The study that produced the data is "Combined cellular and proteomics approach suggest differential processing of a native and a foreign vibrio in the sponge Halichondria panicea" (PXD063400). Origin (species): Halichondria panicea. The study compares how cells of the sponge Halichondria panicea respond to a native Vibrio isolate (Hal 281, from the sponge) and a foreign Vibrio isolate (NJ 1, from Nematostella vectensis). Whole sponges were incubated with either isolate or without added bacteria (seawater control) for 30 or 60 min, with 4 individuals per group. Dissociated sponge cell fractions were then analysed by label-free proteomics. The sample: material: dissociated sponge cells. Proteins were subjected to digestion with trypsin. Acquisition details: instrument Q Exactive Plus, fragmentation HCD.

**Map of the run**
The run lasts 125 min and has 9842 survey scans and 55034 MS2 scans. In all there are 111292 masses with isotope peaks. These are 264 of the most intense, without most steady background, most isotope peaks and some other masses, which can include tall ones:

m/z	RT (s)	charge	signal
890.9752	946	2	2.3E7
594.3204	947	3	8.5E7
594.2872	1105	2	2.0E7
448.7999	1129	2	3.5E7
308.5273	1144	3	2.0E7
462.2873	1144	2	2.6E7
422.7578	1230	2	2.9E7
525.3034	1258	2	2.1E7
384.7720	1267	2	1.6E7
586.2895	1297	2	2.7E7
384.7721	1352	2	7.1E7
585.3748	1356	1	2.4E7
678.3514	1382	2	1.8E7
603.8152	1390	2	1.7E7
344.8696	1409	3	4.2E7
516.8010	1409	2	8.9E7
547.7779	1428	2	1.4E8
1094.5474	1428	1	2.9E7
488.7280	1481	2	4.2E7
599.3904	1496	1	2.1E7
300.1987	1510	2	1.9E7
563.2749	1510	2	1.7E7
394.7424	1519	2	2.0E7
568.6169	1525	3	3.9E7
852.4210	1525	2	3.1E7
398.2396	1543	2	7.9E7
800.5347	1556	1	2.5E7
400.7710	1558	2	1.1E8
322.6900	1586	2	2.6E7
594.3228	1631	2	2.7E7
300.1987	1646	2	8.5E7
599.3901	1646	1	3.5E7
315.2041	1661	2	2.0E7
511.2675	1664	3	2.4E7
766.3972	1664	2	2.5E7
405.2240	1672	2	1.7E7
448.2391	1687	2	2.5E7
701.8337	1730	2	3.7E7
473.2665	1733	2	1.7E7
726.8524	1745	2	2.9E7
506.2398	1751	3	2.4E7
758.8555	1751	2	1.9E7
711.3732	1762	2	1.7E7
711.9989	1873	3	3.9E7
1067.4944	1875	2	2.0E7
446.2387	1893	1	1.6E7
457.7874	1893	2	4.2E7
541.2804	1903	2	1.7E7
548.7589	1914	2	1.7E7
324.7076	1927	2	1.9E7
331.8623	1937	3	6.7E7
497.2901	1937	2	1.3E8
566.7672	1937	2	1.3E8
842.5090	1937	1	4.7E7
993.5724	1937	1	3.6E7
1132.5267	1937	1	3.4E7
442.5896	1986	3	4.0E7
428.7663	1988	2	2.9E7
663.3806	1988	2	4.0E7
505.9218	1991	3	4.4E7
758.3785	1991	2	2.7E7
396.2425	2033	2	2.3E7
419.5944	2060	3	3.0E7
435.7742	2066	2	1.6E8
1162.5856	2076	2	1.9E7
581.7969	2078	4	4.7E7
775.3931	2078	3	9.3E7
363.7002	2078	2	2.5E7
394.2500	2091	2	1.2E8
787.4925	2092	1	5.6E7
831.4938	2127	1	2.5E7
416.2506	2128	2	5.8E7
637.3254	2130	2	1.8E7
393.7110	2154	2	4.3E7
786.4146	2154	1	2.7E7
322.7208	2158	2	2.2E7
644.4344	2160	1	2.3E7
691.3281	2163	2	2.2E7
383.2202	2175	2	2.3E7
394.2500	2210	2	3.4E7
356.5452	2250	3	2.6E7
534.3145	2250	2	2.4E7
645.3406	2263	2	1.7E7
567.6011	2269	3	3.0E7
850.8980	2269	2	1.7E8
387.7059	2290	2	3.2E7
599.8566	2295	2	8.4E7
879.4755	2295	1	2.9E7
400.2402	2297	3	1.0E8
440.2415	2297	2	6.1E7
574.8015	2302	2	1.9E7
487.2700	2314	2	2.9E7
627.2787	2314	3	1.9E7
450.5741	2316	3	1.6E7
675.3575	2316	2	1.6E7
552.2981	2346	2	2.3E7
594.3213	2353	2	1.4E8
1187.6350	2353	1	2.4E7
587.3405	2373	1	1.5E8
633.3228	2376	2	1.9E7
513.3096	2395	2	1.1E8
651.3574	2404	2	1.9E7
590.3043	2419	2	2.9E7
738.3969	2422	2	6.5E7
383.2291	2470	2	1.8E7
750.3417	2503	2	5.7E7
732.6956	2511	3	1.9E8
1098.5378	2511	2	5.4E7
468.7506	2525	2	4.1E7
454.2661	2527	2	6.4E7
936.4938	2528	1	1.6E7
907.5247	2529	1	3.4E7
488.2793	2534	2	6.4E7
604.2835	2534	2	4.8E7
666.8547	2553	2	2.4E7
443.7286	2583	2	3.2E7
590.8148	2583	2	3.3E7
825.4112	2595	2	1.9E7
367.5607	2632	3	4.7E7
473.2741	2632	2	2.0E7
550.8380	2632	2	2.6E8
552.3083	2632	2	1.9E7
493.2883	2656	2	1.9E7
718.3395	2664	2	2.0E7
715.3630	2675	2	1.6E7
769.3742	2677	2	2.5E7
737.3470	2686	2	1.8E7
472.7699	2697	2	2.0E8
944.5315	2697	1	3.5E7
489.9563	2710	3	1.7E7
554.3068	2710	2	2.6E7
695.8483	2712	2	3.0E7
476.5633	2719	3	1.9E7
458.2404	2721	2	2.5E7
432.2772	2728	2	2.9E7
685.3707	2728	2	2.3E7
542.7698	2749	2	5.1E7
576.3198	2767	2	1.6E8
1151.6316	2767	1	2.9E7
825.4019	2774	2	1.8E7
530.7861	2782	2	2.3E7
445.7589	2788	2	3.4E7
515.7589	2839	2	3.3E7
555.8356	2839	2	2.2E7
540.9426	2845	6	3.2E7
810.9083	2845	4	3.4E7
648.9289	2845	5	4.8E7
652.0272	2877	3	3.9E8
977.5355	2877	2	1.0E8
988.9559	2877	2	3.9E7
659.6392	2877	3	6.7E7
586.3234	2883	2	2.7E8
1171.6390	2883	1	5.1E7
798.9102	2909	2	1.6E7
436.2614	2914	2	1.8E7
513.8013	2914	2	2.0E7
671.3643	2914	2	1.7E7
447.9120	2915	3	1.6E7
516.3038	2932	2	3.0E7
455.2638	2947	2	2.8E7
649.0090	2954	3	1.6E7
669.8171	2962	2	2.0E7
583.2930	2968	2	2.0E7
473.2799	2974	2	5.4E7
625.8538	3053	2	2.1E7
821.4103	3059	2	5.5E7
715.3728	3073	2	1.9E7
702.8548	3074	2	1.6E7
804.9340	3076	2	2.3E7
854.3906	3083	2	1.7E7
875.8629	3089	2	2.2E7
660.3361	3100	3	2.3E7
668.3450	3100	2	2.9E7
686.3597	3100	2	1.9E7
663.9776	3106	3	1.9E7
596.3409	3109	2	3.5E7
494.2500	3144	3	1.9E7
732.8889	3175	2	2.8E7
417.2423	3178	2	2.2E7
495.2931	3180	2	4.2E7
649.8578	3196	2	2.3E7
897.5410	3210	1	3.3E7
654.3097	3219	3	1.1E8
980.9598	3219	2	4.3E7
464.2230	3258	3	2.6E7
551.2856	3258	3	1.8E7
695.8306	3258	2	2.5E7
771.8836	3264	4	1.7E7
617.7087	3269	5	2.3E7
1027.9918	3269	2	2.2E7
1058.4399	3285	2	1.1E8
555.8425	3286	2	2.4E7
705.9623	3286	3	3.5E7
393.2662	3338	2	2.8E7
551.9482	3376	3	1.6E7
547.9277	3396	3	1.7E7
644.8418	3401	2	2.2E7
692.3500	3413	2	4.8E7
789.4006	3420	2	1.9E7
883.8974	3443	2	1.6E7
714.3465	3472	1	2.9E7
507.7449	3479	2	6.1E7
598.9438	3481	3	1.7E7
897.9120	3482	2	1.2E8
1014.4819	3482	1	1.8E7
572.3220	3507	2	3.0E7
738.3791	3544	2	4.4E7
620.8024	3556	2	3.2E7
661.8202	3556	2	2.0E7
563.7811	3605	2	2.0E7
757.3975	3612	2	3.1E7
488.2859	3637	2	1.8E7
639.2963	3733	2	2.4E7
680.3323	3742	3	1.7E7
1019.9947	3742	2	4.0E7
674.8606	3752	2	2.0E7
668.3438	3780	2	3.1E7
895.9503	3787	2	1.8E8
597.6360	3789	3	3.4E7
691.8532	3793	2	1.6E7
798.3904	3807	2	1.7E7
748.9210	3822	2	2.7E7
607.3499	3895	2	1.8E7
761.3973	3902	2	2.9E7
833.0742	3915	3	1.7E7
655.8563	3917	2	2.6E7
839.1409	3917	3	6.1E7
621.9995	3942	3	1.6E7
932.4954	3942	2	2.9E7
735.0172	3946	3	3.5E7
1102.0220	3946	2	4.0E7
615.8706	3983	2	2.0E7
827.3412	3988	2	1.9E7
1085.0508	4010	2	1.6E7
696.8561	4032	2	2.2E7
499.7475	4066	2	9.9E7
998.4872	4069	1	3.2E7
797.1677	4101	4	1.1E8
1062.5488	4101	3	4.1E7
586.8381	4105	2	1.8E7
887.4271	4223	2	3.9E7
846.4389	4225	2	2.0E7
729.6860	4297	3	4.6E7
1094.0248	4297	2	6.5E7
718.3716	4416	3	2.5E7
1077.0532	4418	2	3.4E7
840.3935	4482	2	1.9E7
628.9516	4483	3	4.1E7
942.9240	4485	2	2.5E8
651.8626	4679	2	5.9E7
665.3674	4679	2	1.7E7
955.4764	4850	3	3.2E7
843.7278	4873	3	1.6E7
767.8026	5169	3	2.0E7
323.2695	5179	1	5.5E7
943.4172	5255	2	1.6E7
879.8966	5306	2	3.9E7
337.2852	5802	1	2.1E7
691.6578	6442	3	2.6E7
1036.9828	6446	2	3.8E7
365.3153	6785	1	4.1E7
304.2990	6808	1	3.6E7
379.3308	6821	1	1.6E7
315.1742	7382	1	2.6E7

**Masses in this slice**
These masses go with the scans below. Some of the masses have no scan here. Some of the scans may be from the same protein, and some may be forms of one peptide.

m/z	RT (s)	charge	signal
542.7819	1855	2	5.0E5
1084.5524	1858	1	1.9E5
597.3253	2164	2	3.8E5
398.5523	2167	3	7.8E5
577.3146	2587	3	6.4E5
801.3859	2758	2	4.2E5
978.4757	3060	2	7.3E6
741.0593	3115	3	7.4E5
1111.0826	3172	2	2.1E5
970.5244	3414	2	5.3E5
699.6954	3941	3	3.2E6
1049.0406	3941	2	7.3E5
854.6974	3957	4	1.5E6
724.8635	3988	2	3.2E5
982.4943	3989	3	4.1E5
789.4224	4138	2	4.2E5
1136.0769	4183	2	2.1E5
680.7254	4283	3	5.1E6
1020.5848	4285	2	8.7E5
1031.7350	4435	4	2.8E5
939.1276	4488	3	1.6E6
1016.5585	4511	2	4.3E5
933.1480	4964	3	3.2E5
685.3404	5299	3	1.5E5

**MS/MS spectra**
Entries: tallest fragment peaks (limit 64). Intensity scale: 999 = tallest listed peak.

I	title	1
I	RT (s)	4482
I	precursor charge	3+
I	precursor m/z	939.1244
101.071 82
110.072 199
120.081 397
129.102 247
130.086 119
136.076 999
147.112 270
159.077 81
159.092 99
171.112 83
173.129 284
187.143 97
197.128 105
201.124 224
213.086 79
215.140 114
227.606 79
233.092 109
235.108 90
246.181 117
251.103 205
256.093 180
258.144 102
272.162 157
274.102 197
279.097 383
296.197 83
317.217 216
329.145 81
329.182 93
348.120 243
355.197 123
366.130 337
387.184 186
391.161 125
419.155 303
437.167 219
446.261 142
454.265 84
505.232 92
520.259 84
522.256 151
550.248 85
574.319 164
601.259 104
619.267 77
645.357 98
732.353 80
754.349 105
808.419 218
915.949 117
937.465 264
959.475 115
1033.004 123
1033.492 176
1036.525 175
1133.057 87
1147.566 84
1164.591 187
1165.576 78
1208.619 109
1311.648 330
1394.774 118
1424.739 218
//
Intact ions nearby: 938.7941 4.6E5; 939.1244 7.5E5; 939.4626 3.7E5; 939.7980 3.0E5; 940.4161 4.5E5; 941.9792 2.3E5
Call: YDSALTVFSPDGHLFQVEYAQEAVK via the M+1 peak
Confidence: very strong, 99%
Protein: Proteasome subunit alpha type (A0A3S8NUZ9, Halichondria panicea)
Fragment ions: y1 147.112; y2 246.181; y3 317.217; y4 446.261; y5 574.319; y6 645.357; y7 808.419; y8 937.465; y9 1036.525; y10 1164.591; y11 1311.648; y12 1424.739; y16++ 915.949; y17++ 959.475; y18++ 1033.004; y20++ 1133.057; b2 279.097; b3 366.130; b4 437.167; b5 550.248; y1-H2O 129.102; y1-NH3 130.086; y10-NH3 1147.566; b3-H2O 348.120; b4-H2O 419.155; b7-H2O 732.353; a2 251.103; a5 522.256; int(SA) 159.077; int(AV) 171.112; int(TV-CO) 173.129; int(LT-CO) 187.143; int(LT-H2O) 197.128; int(TV) 201.124; int(PD) 213.086; int(LT) 215.140; int(FS) 235.108; int(DSA-H2O) 256.093; int(SAL) 272.162; int(DSA) 274.102; int(AQE) 329.145; int(DSAL) 387.184; immonium Q 101.071; immonium H 110.072; immonium F 120.081; immonium Y 136.076

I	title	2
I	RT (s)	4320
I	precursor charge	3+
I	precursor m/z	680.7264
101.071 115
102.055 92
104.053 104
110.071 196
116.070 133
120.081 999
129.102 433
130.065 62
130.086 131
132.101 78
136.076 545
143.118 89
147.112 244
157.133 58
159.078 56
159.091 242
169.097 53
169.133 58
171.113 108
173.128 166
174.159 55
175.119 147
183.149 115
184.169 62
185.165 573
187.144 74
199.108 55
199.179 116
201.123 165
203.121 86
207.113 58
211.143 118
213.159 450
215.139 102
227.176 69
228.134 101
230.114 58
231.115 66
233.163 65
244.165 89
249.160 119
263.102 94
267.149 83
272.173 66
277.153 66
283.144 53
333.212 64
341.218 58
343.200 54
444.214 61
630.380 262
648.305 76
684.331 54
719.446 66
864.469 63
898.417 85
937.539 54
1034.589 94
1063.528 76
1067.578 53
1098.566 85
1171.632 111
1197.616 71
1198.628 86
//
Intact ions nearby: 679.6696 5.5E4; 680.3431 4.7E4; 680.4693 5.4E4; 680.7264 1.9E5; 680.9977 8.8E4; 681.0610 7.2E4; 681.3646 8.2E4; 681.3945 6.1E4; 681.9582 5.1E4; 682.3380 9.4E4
Call: VLVTGADVLHSFAVPSLSVK via the M+1 peak
Confidence: strong, 90%
Protein: Cytochrome c oxidase subunit 2 (cox2, A0A3G5AW11, Halichondria panicea)
Fragment ions: y1 147.112; y3 333.212; y6 630.380; y10 1034.589; y17++ 864.469; b2 213.159; y1-H2O 129.102; y1-NH3 130.086; y4-NH3++ 215.139; a2 185.165; int(TGA) 230.114; immonium H 110.071; immonium F 120.081

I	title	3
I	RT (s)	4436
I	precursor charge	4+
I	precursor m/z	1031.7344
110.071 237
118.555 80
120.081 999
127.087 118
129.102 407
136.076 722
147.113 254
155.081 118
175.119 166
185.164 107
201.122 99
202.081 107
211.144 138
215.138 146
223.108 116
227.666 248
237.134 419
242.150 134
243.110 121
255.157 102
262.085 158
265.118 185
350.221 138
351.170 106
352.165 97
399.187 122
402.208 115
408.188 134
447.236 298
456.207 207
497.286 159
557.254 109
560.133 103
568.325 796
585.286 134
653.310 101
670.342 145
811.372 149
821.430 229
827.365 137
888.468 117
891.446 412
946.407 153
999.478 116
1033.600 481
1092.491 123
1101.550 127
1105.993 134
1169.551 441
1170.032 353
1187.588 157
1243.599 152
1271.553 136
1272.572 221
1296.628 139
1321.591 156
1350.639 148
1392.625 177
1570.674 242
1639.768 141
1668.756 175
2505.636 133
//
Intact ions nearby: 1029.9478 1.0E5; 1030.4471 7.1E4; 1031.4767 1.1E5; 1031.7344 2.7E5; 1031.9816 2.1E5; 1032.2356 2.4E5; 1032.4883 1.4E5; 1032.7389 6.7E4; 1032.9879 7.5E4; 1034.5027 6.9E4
Call: HVLFAPSSFNSYGSSGFPGVSDTIFEATQSGKEEDWNK via the M+1 peak
Confidence: strong, 90%
Protein: Aminopeptidase NAALADL1 (A0A6C0SLC2, Halichondria panicea)
Fragment ions: y1 147.113; y3 447.236; y9 1092.491; y11 1321.591; y12 1392.625; y14 1668.756; y21++ 1169.551; b2 237.134; b3 350.221; b4 497.286; b5 568.325; b11 1187.588; b12 1350.639; y1-H2O 129.102; b8-H2O 821.430; b11-H2O++ 585.286; b16-NH3++ 811.372; int(PG-CO) 127.087; int(PG) 155.081; int(NS) 202.081; int(TI) 215.138; int(PGVSD) 456.207; int(PGVSDT) 557.254; immonium H 110.071; immonium F 120.081; immonium Y 136.076

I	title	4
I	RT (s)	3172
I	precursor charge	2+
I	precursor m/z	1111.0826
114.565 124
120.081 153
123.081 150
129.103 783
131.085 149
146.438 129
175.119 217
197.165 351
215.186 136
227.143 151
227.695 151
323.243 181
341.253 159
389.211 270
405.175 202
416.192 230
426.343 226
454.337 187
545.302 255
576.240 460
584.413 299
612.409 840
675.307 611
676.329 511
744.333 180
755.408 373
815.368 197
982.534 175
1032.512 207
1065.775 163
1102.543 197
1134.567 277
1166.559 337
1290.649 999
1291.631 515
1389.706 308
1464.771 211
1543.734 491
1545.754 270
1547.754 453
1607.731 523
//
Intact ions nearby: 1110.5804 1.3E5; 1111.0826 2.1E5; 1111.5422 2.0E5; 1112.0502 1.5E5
Call: KVIISAPSADAPMFVM[+15.9949]GVNQK via the M+2 peak
Confidence: moderate, 65%
Other possibilities: KVIISAPSADAPM[+15.9949]FVMGVNQK via the M+2 peak [very weak, 20%]; none of these [very weak, 15%]
Positional isomers that this scan does not fully resolve.
Protein: Glyceraldehyde-3-phosphate dehydrogenase (A0A6C0SMU3, Halichondria panicea)
Fragment ions (first sequence): y3 389.211; y5 545.302; y10 1166.559; y15 1607.731; b3 341.253; b4 454.337; b6 612.409; y1-H2O 129.103; y6-NH3 675.307; b3-H2O 323.243; b15-H2O++ 755.408; a4 426.343; a6 584.413; immonium F 120.081

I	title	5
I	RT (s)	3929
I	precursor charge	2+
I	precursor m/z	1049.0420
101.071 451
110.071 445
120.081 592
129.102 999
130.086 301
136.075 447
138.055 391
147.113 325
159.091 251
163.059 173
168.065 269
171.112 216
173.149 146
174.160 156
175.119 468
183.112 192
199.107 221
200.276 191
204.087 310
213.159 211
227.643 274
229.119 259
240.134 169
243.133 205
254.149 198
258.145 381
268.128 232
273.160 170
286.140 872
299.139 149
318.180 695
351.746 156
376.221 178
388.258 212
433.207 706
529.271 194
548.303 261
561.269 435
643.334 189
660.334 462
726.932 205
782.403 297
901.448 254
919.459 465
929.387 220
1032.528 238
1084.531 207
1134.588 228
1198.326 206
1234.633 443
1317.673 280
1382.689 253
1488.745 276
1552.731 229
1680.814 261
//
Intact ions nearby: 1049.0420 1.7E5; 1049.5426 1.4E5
Call: FGIVEGLM[+15.9949]TTIHAYTATQK
Confidence: very strong, 99%
Protein: Glyceraldehyde-3-phosphate dehydrogenase (A0A6C0SMU3, Halichondria panicea)
Fragment ions: y1 147.113; y3 376.221; y5 548.303; y7 782.403; y8 919.459; y9 1032.528; y11 1234.633; y15 1680.814; b3 318.180; y1-H2O 129.102; y1-NH3 130.086; y2-NH3 258.145; y8-H2O 901.448; y12-CH4SO 1317.673; int(VEG-H2O) 268.128; int(VEG) 286.140; immonium Q 101.071; immonium H 110.071; immonium F 120.081; immonium Y 136.075

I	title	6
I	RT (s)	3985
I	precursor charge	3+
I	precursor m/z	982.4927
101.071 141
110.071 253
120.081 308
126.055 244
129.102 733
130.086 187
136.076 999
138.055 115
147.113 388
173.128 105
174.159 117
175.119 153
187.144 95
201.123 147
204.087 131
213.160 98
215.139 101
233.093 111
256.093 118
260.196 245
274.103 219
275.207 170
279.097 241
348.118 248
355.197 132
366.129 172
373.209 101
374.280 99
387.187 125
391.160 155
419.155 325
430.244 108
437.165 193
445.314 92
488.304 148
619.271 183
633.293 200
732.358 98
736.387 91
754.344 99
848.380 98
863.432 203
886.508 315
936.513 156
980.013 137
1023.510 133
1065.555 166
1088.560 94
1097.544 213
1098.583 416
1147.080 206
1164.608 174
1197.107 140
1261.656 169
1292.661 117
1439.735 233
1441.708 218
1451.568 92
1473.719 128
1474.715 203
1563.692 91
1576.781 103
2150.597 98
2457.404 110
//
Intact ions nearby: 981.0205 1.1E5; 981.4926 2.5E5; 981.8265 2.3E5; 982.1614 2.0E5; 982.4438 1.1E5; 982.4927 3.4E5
Call: YDSALTVFSPDGHLFQVEYAQEAVKK via the M+3 peak
Confidence: very strong, 99%
Protein: Proteasome subunit alpha type (A0A3S8NUZ9, Halichondria panicea)
Fragment ions: y1 147.113; y2 275.207; y3 374.280; y4 445.314; y8 936.513; y9 1065.555; y12 1439.735; y18++ 1023.510; y21++ 1197.107; b2 279.097; b3 366.129; b4 437.165; y1-H2O 129.102; y1-NH3 130.086; b3-H2O 348.118; b4-H2O 419.155; b6-H2O 633.293; b7-H2O 732.358; int(TV-CO) 173.128; int(LT-CO) 187.144; int(TV) 201.123; int(LT) 215.139; int(DSA-H2O) 256.093; int(DSA) 274.103; int(SALT) 373.209; int(DSAL) 387.187; immonium Q 101.071; immonium H 110.071; immonium F 120.081; immonium Y 136.076

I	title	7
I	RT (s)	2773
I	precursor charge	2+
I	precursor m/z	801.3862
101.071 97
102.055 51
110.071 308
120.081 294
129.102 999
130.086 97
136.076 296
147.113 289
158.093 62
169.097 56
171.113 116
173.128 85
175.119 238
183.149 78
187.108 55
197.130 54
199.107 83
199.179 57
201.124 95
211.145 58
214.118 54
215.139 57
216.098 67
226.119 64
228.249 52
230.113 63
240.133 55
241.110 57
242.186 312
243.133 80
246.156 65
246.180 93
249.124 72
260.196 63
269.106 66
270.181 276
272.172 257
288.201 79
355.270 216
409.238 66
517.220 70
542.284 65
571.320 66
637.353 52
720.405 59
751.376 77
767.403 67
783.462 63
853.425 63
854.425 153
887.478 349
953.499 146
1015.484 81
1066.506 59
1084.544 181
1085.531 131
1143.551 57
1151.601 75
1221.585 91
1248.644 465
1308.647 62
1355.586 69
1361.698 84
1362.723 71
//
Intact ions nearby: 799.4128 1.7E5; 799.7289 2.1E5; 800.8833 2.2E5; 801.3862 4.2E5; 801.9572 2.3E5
Call: TFMHMVSNTLYTR via the M+1 peak
Confidence: very strong, 99%
Protein: Proteasome subunit beta (A0A3Q8QF23, Halichondria panicea)
Fragment ions: y1 175.119; y6 767.403; y7 854.425; y8 953.499; y9 1084.544; y10 1221.585; b2 249.124; b4 517.220; y1-NH3 158.093; immonium H 110.071; immonium F 120.081; immonium Y 136.076

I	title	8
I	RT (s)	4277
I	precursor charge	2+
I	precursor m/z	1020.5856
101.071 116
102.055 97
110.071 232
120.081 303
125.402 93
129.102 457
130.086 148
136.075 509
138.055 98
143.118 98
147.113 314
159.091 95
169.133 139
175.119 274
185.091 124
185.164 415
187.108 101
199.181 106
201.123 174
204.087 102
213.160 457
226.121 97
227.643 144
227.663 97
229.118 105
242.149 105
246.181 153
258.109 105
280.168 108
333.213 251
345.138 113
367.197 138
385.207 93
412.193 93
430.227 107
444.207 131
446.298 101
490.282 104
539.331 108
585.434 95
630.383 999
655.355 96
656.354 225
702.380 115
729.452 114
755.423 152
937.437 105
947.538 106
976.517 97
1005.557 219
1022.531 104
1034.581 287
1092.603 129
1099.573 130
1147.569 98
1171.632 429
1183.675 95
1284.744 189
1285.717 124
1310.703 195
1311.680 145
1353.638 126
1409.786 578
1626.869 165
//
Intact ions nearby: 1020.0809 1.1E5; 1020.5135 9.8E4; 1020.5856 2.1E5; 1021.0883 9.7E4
Call: VLVTGADVLHSFAVPSLSVK via the M+1 peak
Confidence: very strong, 99%
Protein: Cytochrome c oxidase subunit 2 (cox2, A0A3G5AW11, Halichondria panicea)
Fragment ions: y1 147.113; y2 246.181; y3 333.213; y4 446.298; y6 630.383; y7 729.452; y9 947.538; y10 1034.581; y11 1171.632; y12 1284.744; y16 1626.869; b2 213.160; b7 656.354; b8 755.423; b10 1005.557; b11 1092.603; b13 1310.703; b14 1409.786; y1-H2O 129.102; y1-NH3 130.086; a2 185.164; int(PS) 185.091; int(SV) 187.108; int(VT) 201.123; int(TGAD) 345.138; int(PSLS) 385.207; immonium H 110.071; immonium F 120.081

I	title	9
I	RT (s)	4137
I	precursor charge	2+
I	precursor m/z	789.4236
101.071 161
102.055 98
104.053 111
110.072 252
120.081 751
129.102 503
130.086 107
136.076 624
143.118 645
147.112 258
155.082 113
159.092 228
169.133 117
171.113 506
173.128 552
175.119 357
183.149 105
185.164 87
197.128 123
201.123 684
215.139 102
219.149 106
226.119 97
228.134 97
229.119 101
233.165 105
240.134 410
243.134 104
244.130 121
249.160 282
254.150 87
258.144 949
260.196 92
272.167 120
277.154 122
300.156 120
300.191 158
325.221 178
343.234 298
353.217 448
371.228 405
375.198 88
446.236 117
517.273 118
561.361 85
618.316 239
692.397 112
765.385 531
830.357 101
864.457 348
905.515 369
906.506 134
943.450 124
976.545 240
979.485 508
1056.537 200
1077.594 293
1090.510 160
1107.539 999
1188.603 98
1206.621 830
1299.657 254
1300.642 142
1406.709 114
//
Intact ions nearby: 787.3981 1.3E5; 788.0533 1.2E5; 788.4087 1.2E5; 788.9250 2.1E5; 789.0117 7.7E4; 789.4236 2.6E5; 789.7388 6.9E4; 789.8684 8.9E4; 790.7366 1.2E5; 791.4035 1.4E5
Call: AVSLVQDVFTAAAER via the M+1 peak
Confidence: very strong, 99%
Protein: Proteasome subunit beta (A0A3Q8QF26, Halichondria panicea)
Fragment ions: y1 175.119; y3 375.198; y4 446.236; y5 517.273; y6 618.316; y7 765.385; y8 864.457; y9 979.485; y10 1107.539; y11 1206.621; b2 171.113; b3 258.144; b4 371.228; y10-NH3 1090.510; y11-H2O 1188.603; b3-H2O 240.134; b4-H2O 353.217; a2 143.118; a4 343.234; int(SL-CO) 173.128; int(SL) 201.123; int(TAA-H2O) 226.119; int(VQ) 228.134; int(TAA) 244.130; int(VSL) 300.191; immonium Q 101.071; immonium E 102.055; immonium F 120.081

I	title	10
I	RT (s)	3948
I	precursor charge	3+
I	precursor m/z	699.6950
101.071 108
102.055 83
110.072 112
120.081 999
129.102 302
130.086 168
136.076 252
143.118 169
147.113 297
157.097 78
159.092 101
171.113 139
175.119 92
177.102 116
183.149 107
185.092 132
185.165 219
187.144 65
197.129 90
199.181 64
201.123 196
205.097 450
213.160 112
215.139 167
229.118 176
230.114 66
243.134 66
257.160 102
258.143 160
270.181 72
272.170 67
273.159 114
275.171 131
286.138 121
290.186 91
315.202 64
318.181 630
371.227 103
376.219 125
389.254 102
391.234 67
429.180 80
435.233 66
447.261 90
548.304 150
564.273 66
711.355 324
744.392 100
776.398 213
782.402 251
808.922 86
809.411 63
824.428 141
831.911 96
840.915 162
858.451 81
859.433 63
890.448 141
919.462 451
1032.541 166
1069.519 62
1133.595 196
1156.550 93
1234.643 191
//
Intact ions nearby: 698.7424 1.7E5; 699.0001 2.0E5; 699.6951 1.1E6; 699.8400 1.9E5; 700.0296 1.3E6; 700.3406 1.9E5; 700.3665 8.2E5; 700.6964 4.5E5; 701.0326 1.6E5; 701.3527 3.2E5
The same neutral mass as scan 5, in a different charge state and at about the same time. The peaks in common include that scan's b3, y1, y3, y5, y7, y8, y9 and y11.
Call: FGIVEGLM[+15.9949]TTIHAYTATQK
Confidence: very strong, 99%
Protein: Glyceraldehyde-3-phosphate dehydrogenase (A0A6C0SMU3, Halichondria panicea)
Fragment ions: y1 147.113; y2 275.171; y3 376.219; y5 548.304; y7 782.402; y8 919.462; y9 1032.541; y10 1133.595; y11 1234.643; y14++ 776.398; y15++ 840.915; y16++ 890.448; b2 205.097; b3 318.181; y1-H2O 129.102; y1-NH3 130.086; y2-H2O 257.160; y2-NH3 258.143; y14-CH4SO++ 744.392; y15-H2O++ 831.911; y16-CH4SO++ 858.451; a2 177.102; a3 290.186; int(GI-CO) 143.118; int(GI) 171.113; int(IV-CO) 185.165; int(TI-CO) 187.144; int(TI-H2O) 197.129; int(VE-CO) 201.123; int(IV) 213.160; int(TI) 215.139; int(VE) 229.118; int(TQ) 230.114; int(GIV) 270.181; int(VEG) 286.138; immonium Q 101.071; immonium E 102.055; immonium H 110.072; immonium F 120.081; immonium Y 136.076

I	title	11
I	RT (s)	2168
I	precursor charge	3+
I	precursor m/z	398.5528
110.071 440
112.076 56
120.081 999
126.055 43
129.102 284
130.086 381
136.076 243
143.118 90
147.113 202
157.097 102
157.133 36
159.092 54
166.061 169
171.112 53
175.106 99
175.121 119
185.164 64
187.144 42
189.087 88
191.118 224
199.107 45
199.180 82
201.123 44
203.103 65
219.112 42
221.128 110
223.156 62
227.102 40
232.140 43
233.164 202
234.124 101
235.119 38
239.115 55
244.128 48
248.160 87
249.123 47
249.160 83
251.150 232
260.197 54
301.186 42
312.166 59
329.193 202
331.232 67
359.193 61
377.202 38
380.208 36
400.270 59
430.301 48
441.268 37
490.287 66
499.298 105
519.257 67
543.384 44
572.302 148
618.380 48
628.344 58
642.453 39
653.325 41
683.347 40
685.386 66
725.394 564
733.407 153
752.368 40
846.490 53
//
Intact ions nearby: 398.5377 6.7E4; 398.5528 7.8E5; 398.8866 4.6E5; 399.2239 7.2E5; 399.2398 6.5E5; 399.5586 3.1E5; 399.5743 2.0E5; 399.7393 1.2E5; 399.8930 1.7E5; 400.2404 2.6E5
Call: AFIHPEGLPGR
Confidence: very strong, 99%
Protein: Aminopeptidase NAALADL1 (A0A6C0SLC2, Halichondria panicea)
Fragment ions: y1 175.121; y2 232.140; y3 329.193; y5 499.298; y6 628.344; y7 725.394; b2 219.112; b7 752.368; y3-NH3 312.166; a2 191.118; immonium H 110.071; immonium F 120.081

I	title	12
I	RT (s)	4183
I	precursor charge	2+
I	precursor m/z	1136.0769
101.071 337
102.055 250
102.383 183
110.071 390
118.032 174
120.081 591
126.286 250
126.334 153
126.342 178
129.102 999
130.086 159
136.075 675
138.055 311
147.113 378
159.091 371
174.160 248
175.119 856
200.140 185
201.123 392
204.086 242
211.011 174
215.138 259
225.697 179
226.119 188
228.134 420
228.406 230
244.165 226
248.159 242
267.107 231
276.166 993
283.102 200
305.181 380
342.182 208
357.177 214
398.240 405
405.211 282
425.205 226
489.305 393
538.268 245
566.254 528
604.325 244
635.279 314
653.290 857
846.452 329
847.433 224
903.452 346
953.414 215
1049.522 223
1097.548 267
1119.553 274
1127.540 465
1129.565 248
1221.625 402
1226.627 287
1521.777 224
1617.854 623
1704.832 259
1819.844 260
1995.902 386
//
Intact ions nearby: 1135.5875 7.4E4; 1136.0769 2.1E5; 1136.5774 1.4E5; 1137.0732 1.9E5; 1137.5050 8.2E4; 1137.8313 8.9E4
Call: VAEEHSPSIVFIDEIDAIGTK via the M+1 peak
Confidence: strong, 90%
Protein: 26S proteasome regulatory subunit 4 (A0A3S8NUZ7, Halichondria panicea)
Fragment ions: y1 147.113; y2 248.159; y3 305.181; y5 489.305; y6 604.325; y8 846.452; y11 1221.625; y15 1617.854; b5 566.254; b6 653.290; b10 1049.522; y1-H2O 129.102; y1-NH3 130.086; b6-H2O 635.279; int(DAIG) 357.177; immonium E 102.055; immonium H 110.071; immonium F 120.081

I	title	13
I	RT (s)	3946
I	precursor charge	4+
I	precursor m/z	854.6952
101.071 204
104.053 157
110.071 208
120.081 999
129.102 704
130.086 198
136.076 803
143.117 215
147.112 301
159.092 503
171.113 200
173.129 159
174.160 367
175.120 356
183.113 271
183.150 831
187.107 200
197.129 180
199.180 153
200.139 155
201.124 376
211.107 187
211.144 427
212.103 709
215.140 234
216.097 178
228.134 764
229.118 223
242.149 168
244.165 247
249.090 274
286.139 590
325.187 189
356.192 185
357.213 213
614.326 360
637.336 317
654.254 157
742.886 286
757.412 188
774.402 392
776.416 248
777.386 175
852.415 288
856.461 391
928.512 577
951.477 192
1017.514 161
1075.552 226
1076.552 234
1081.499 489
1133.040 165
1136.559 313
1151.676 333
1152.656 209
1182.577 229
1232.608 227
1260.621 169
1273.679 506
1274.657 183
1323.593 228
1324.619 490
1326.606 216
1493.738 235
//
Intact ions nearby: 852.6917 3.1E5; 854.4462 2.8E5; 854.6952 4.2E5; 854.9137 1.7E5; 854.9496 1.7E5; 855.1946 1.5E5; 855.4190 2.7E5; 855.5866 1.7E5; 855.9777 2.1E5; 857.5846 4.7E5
Call: INPLWNTIVVGGYHDNKPFLGQVNSQGTAFK via the M+1 peak
Confidence: weak, 55%
Other possibilities: INPLWN[+0.9840]TIVVGGYHDNKPFLGQVNSQGTAFK [very weak, 30%]; none of these [very weak, 15%]
The 1 Da shift has two readings: isotope or deamidation.
Protein: Proteasome subunit beta type-4 (A0A3S8NV36, Halichondria panicea)
Fragment ions (first sequence): y1 147.112; y3++ 183.113; y8 852.415; y9 951.477; y11 1136.559; y14 1493.738; y21++ 1133.040; y22++ 1182.577; b2 228.134; b3 325.187; b28+++ 1017.514; y1-H2O 129.102; y1-NH3 130.086; y12-NH3 1232.608; b2-NH3 211.107; b14-NH3++ 774.402; b23-NH3++ 1273.679; a2 200.139; immonium Q 101.071; immonium H 110.071; immonium F 120.081; immonium Y 136.076; immonium W 159.092

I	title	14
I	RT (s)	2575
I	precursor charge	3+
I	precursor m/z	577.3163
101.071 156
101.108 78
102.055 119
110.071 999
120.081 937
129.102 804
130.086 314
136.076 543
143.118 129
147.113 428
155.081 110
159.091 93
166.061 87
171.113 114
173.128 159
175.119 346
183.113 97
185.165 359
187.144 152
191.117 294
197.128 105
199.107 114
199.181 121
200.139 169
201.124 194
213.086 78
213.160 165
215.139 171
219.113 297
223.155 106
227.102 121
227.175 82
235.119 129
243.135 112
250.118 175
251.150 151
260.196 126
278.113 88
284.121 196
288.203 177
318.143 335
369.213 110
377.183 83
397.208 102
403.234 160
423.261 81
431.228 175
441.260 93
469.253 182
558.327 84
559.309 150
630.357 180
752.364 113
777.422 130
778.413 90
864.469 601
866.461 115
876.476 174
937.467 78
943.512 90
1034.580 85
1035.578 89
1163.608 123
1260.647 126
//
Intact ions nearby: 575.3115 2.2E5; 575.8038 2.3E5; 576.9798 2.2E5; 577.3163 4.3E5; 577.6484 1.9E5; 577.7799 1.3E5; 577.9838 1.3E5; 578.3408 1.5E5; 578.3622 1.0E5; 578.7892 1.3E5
Call: AFIHPEGLPGRPYFK via the M+1 peak
Confidence: very strong, 99%
Protein: Aminopeptidase NAALADL1 (A0A6C0SLC2, Halichondria panicea)
Fragment ions: y1 147.113; y7 864.469; y9 1034.580; y10 1163.608; b2 219.113; b4 469.253; b7 752.364; y1-H2O 129.102; y1-NH3 130.086; a2 191.117; a4 441.260; int(PEG) 284.121; int(PEGL) 397.208; immonium K 101.108; immonium E 102.055; immonium H 110.071; immonium F 120.081; immonium Y 136.076; y9 iso1 1035.578

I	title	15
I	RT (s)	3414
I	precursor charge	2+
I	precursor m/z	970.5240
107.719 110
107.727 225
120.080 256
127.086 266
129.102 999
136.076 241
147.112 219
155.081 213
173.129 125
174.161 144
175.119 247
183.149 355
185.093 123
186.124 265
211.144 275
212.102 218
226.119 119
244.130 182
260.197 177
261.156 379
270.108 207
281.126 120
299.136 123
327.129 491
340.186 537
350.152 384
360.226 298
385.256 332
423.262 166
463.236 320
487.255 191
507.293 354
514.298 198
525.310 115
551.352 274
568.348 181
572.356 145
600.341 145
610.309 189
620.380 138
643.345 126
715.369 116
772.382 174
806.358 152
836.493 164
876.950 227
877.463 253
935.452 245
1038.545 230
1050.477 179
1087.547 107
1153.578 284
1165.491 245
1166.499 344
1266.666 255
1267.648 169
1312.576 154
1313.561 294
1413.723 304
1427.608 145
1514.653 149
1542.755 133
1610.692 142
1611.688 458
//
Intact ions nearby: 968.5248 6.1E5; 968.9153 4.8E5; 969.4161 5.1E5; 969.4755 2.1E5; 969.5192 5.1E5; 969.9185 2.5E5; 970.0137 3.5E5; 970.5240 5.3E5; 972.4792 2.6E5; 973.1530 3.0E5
Call: GKPLEFLDSDAVDKYIK via the M+2 peak
Confidence: very strong, 99%
Protein: Proteasome subunit alpha type (A0A3S8NUZ9, Halichondria panicea)
Fragment ions: y1 147.112; y2 260.197; y3 423.262; y4 551.352; y7 836.493; y9 1038.545; y10 1153.578; y11 1266.666; y12 1413.723; y13 1542.755; y15++ 876.950; b2 186.124; b5 525.310; y1-H2O 129.102; b5-H2O 507.293; int(PLE) 340.186; int(PLEF) 487.255; int(PLEFL) 600.341; int(PLEFLD) 715.369; immonium F 120.080; immonium Y 136.076

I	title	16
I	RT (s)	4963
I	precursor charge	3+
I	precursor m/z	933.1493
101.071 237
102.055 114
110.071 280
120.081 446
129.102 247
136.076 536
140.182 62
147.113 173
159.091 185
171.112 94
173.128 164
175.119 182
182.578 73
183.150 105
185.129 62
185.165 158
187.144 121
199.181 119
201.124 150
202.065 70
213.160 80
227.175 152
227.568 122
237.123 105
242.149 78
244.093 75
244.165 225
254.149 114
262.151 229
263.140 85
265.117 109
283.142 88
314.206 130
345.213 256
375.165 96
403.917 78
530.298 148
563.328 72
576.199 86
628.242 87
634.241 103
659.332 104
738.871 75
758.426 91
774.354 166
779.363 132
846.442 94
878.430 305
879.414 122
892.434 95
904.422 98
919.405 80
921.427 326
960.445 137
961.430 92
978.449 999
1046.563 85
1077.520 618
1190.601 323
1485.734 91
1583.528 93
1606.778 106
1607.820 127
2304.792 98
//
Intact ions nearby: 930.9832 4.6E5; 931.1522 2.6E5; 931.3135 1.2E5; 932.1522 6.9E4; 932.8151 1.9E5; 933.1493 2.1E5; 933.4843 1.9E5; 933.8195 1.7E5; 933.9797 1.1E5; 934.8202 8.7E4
Call: YTQSN[+0.9840]GARPFGISLLIVGFDEGQTPK via the M+1 peak
Confidence: moderate, 70%
Other possibilities: YTQSNGARPFGISLLIVGFDEGQTPK via the M+2 peak [very weak, 20%]
The 1 Da shift has two readings: isotope or deamidation.
Protein: Proteasome subunit alpha type (A0A3S8NUZ9, Halichondria panicea)
Fragment ions (first sequence): y1 147.113; y2 244.165; y3 345.213; y5 530.298; y6 659.332; y7 774.354; y8 921.427; y9 978.449; y10 1077.520; y11 1190.601; b2 265.117; y1-H2O 129.102; y9-H2O 960.445; y9-NH3 961.430; b3-H2O 375.165; b6-H2O 634.241; a2 237.123; int(GI) 171.112; int(IS-CO) 173.128; int(IV-CO) 185.165; int(LL-CO) 199.181; int(IS) 201.124; int(IV) 213.160; int(LL) 227.175; int(N[+0.9840]GA) 244.093; int(ISL) 314.206; immonium Q 101.071; immonium E 102.055; immonium F 120.081; immonium Y 136.076

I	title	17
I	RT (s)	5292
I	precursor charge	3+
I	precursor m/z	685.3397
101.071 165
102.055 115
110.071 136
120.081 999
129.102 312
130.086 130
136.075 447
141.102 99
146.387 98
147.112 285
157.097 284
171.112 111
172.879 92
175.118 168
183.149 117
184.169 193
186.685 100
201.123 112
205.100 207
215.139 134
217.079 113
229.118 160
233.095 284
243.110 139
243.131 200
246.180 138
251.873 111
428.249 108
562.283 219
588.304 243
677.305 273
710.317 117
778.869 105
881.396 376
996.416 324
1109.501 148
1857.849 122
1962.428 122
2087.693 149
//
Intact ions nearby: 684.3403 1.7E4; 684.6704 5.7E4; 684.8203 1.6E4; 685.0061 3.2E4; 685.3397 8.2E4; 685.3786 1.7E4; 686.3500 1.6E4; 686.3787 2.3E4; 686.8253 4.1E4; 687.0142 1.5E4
Call: TMLELLNQLDGFDSGGDVK via the M+2 peak
Confidence: strong, 95%
Protein: 26S proteasome regulatory subunit 4 (A0A3S8NUZ7, Halichondria panicea)
Fragment ions: y1 147.112; y2 246.180; y6 562.283; y7 677.305; y9 881.396; y10 996.416; y11 1109.501; b2 233.095; b5 588.304; y1-H2O 129.102; y1-NH3 130.086; a2 205.100; int(LD-CO) 201.123; int(LE-CO) 215.139; int(LD) 229.118; int(NQ) 243.110; int(LE) 243.131; immonium Q 101.071; immonium E 102.055; immonium F 120.081

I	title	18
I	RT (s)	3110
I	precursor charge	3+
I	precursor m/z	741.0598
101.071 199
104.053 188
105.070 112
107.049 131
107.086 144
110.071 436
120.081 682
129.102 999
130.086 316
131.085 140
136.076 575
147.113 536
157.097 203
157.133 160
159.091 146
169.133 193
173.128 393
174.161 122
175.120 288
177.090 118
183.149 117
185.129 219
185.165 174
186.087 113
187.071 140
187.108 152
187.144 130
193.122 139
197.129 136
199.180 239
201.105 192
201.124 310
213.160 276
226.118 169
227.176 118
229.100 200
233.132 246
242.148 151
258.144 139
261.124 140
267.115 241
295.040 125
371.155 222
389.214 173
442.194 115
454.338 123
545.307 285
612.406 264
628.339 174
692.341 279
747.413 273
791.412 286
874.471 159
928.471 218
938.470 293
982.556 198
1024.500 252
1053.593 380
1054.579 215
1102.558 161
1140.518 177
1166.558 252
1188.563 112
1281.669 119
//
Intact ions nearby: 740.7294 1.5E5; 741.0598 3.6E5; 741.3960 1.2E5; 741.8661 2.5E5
Call: KVIISAPSADAPMFVM[+15.9949]GVNQK via the M+2 peak
Confidence: very strong, 99%
Protein: Glyceraldehyde-3-phosphate dehydrogenase (A0A6C0SMU3, Halichondria panicea)
Fragment ions: y1 147.113; y3 389.214; y5 545.307; y6 692.341; y7 791.412; y8 938.470; y10 1166.558; b4 454.338; b6 612.406; b10 982.556; b11 1053.593; b13 1281.669; y1-H2O 129.102; y1-NH3 130.086; y2-NH3 258.144; y6-CH4SO 628.339; int(PSAD) 371.155; int(PSADA) 442.194; immonium Q 101.071; immonium M 104.053; immonium F 120.081

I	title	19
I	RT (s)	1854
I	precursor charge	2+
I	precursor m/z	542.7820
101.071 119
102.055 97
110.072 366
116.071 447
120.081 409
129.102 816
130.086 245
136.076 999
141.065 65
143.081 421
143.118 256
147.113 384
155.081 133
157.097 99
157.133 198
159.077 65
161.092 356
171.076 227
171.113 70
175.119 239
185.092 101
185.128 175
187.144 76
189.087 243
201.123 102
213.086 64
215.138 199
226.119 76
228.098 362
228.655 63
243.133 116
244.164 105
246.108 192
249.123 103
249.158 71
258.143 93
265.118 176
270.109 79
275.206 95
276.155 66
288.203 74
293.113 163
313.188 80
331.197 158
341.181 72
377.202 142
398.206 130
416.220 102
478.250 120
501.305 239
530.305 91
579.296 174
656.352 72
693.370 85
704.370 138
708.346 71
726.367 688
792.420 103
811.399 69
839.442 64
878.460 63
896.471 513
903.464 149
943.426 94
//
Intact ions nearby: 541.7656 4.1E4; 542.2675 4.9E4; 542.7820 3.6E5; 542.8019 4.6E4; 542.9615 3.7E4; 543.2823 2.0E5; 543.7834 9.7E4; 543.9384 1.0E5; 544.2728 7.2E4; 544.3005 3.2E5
Call: STGIFTTTEK
Confidence: very strong, 99%
Protein: Glyceraldehyde-3-phosphate dehydrogenase (A0A6C0SMU3, Halichondria panicea)
Fragment ions: y1 147.113; y2 276.155; y3 377.202; y4 478.250; y5 579.296; y6 726.367; y7 839.442; y8 896.471; b2 189.087; b3 246.108; y1-H2O 129.102; y1-NH3 130.086; y2-H2O 258.143; y8-H2O 878.460; b2-H2O 171.076; b3-H2O 228.098; b4-H2O 341.181; a2 161.092; immonium E 102.055; immonium F 120.081

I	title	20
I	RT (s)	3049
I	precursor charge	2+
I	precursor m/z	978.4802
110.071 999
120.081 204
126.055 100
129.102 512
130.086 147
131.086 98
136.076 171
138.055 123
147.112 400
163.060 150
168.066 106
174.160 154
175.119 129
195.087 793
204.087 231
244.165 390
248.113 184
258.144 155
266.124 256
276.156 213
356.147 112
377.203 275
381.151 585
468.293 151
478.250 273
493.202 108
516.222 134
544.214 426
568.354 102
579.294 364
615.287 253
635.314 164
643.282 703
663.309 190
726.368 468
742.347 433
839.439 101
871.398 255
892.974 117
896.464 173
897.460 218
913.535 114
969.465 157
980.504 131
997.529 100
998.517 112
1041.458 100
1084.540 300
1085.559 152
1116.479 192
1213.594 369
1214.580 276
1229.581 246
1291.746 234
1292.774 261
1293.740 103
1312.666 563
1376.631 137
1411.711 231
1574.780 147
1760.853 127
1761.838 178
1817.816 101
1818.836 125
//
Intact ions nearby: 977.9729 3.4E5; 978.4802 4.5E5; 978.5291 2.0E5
Call: HGADYVVESTGIFTTTEK via the M+1 peak
Confidence: very strong, 99%
Protein: Glyceraldehyde-3-phosphate dehydrogenase (A0A6C0SMU3, Halichondria panicea)
Fragment ions: y1 147.112; y2 276.156; y3 377.203; y4 478.250; y5 579.294; y6 726.368; y7 839.439; y8 896.464; y9 997.529; y10 1084.540; y11 1213.594; y12 1312.666; y13 1411.711; y14 1574.780; y16 1760.853; b2 195.087; b3 266.124; b4 381.151; b5 544.214; b6 643.282; b7 742.347; b8 871.398; b11 1116.479; b12 1229.581; b12++ 615.287; b13 1376.631; y1-H2O 129.102; y1-NH3 130.086; y2-H2O 258.144; y9-NH3 980.504; b3-H2O 248.113; b10-H2O 1041.458; a5 516.222; p-NH3++ 969.465; immonium H 110.071; immonium F 120.081; immonium Y 136.076; y8 iso1 897.460

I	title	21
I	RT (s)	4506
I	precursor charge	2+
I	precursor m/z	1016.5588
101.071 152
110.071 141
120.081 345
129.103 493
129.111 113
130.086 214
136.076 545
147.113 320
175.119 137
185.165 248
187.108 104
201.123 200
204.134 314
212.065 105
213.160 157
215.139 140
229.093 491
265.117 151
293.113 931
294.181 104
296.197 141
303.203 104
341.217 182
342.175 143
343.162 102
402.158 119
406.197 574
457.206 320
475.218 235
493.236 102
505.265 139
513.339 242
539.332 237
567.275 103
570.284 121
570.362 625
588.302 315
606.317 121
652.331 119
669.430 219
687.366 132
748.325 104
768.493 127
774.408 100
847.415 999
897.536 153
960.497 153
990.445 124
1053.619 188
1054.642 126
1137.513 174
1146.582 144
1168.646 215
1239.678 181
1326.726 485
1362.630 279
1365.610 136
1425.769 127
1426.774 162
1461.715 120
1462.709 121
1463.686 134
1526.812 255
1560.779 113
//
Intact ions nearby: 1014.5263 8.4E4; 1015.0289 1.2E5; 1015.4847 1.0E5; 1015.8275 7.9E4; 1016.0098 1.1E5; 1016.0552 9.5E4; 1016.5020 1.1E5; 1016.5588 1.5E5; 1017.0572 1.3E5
Call: YEIVTVSADGVEVVGPLVGK via the M+1 peak
Confidence: very strong, 99%
Protein: Proteasome subunit beta type-4 (A0A3S8NV36, Halichondria panicea)
Fragment ions: y1 147.113; y2 204.134; y3 303.203; y5 513.339; y6 570.362; y7 669.430; y8 768.493; y9 897.536; y11 1053.619; y12 1168.646; y13 1239.678; y14 1326.726; y15 1425.769; y16 1526.812; b2 293.113; b3 406.197; b4 505.265; b5 606.317; y1-H2O 129.103; y1-NH3 130.086; y2-NH3 187.108; b5-H2O 588.302; b6-H2O 687.366; b7-H2O 774.408; a2 265.117; int(IV-CO) 185.165; int(VT) 201.123; int(IV) 213.160; int(ADGV) 343.162; immonium Y 136.076; y15 iso1 1426.774

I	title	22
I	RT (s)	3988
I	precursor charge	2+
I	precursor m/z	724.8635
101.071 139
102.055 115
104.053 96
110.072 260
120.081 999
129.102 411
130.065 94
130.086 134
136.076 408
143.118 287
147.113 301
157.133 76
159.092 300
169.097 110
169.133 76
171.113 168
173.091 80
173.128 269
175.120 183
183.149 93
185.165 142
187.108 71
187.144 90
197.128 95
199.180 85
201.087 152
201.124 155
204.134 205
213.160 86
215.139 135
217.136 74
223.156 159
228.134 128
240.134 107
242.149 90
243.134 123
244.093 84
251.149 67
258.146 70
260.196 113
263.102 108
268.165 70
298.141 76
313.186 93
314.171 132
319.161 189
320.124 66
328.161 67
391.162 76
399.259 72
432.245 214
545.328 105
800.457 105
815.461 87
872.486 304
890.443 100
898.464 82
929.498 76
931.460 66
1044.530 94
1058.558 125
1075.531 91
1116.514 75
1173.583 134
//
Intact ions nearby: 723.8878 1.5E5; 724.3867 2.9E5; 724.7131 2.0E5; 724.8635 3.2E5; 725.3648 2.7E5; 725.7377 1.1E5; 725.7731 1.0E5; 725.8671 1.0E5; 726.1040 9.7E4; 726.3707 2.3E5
Call: AGFDWGGNVIIDGK
Confidence: very strong, 99%
Protein: Aminopeptidase NAALADL1 (A0A6C0SLC2, Halichondria panicea)
Fragment ions: y1 147.113; y2 204.134; y3 319.161; y4 432.245; y5 545.328; y8 815.461; y9 872.486; y10 1058.558; y11 1173.583; b4 391.162; y1-H2O 129.102; y1-NH3 130.086; y2-NH3 187.108; a2 101.071; int(GFD) 320.124; int(GGNV) 328.161; immonium F 120.081; immonium W 159.092

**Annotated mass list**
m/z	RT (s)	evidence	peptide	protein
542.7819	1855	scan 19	STGIFTTTEK	Glyceraldehyde-3-phosphate dehydrogenase (A0A6C0SMU3)
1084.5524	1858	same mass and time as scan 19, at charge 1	STGIFTTTEK	Glyceraldehyde-3-phosphate dehydrogenase (A0A6C0SMU3)
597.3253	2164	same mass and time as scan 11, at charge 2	AFIHPEGLPGR	Aminopeptidase NAALADL1 (A0A6C0SLC2)
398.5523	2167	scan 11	AFIHPEGLPGR	Aminopeptidase NAALADL1 (A0A6C0SLC2)
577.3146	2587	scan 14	AFIHPEGLPGRPYFK via the M+1 peak	Aminopeptidase NAALADL1 (A0A6C0SLC2)
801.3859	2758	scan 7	TFMHMVSNTLYTR via the M+1 peak	Proteasome subunit beta (A0A3Q8QF23)
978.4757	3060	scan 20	HGADYVVESTGIFTTTEK via the M+1 peak	Glyceraldehyde-3-phosphate dehydrogenase (A0A6C0SMU3)
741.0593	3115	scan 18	KVIISAPSADAPMFVM[+15.9949]GVNQK via the M+2 peak	Glyceraldehyde-3-phosphate dehydrogenase (A0A6C0SMU3)
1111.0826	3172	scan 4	KVIISAPSADAPMFVM[+15.9949]GVNQK via the M+2 peak (site uncertain)	Glyceraldehyde-3-phosphate dehydrogenase (A0A6C0SMU3)
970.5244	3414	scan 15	GKPLEFLDSDAVDKYIK via the M+2 peak	Proteasome subunit alpha type (A0A3S8NUZ9)
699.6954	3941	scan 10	FGIVEGLM[+15.9949]TTIHAYTATQK	Glyceraldehyde-3-phosphate dehydrogenase (A0A6C0SMU3)
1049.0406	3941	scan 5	FGIVEGLM[+15.9949]TTIHAYTATQK	Glyceraldehyde-3-phosphate dehydrogenase (A0A6C0SMU3)
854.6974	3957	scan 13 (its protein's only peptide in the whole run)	INPLWNTIVVGGYHDNKPFLGQVNSQGTAFK via the M+1 peak (uncertain)	Proteasome subunit beta type-4 (A0A3S8NV36) (rests on one peptide)
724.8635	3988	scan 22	AGFDWGGNVIIDGK	Aminopeptidase NAALADL1 (A0A6C0SLC2)
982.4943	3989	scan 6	YDSALTVFSPDGHLFQVEYAQEAVKK via the M+3 peak	Proteasome subunit alpha type (A0A3S8NUZ9)
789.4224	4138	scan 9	AVSLVQDVFTAAAER via the M+1 peak	Proteasome subunit beta (A0A3Q8QF26)
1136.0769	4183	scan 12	VAEEHSPSIVFIDEIDAIGTK via the M+1 peak	26S proteasome regulatory subunit 4 (A0A3S8NUZ7)
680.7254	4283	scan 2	VLVTGADVLHSFAVPSLSVK via the M+1 peak	cox2
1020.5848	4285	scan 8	VLVTGADVLHSFAVPSLSVK via the M+1 peak	cox2
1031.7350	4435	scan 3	HVLFAPSSFNSYGSSGFPGVSDTIFEATQSGKEEDWNK via the M+1 peak	Aminopeptidase NAALADL1 (A0A6C0SLC2)
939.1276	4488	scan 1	YDSALTVFSPDGHLFQVEYAQEAVK via the M+1 peak	Proteasome subunit alpha type (A0A3S8NUZ9)
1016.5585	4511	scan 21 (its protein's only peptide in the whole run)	YEIVTVSADGVEVVGPLVGK via the M+1 peak	Proteasome subunit beta type-4 (A0A3S8NV36) (rests on one peptide)
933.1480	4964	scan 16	YTQSN[+0.9840]GARPFGISLLIVGFDEGQTPK via the M+1 peak (uncertain)	Proteasome subunit alpha type (A0A3S8NUZ9)
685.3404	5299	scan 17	TMLELLNQLDGFDSGGDVK via the M+2 peak	26S proteasome regulatory subunit 4 (A0A3S8NUZ7)

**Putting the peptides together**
- Scans 1, 6, 15 and 16: 4 peptides of Proteasome subunit alpha type (A0A3S8NUZ9, Halichondria panicea). These scans cover residues 5-30, 120-145 and 216-232 of its 255 residues.
- Scans 3, 11, 14 and 22: 4 peptides of Aminopeptidase NAALADL1 (A0A6C0SLC2, Halichondria panicea). These scans cover residues 83-96 and 710-762 of its 790 residues.
- Scans 4, 5, 10, 18, 19 and 20: 4 peptides of Glyceraldehyde-3-phosphate dehydrogenase (A0A6C0SMU3, Halichondria panicea). These scans cover residues 151-168, 179-199 and 230-248 of its 398 residues.
- Scans 12 and 17: 2 peptides of 26S proteasome regulatory subunit 4 (A0A3S8NUZ7, Halichondria panicea). These scans cover residues 275-295 and 310-328 of its 442 residues.
- Scans 13 and 21: 2 peptides of Proteasome subunit beta type-4 (A0A3S8NV36, Halichondria panicea). These scans cover residues 150-180 and 234-253 of its 263 residues.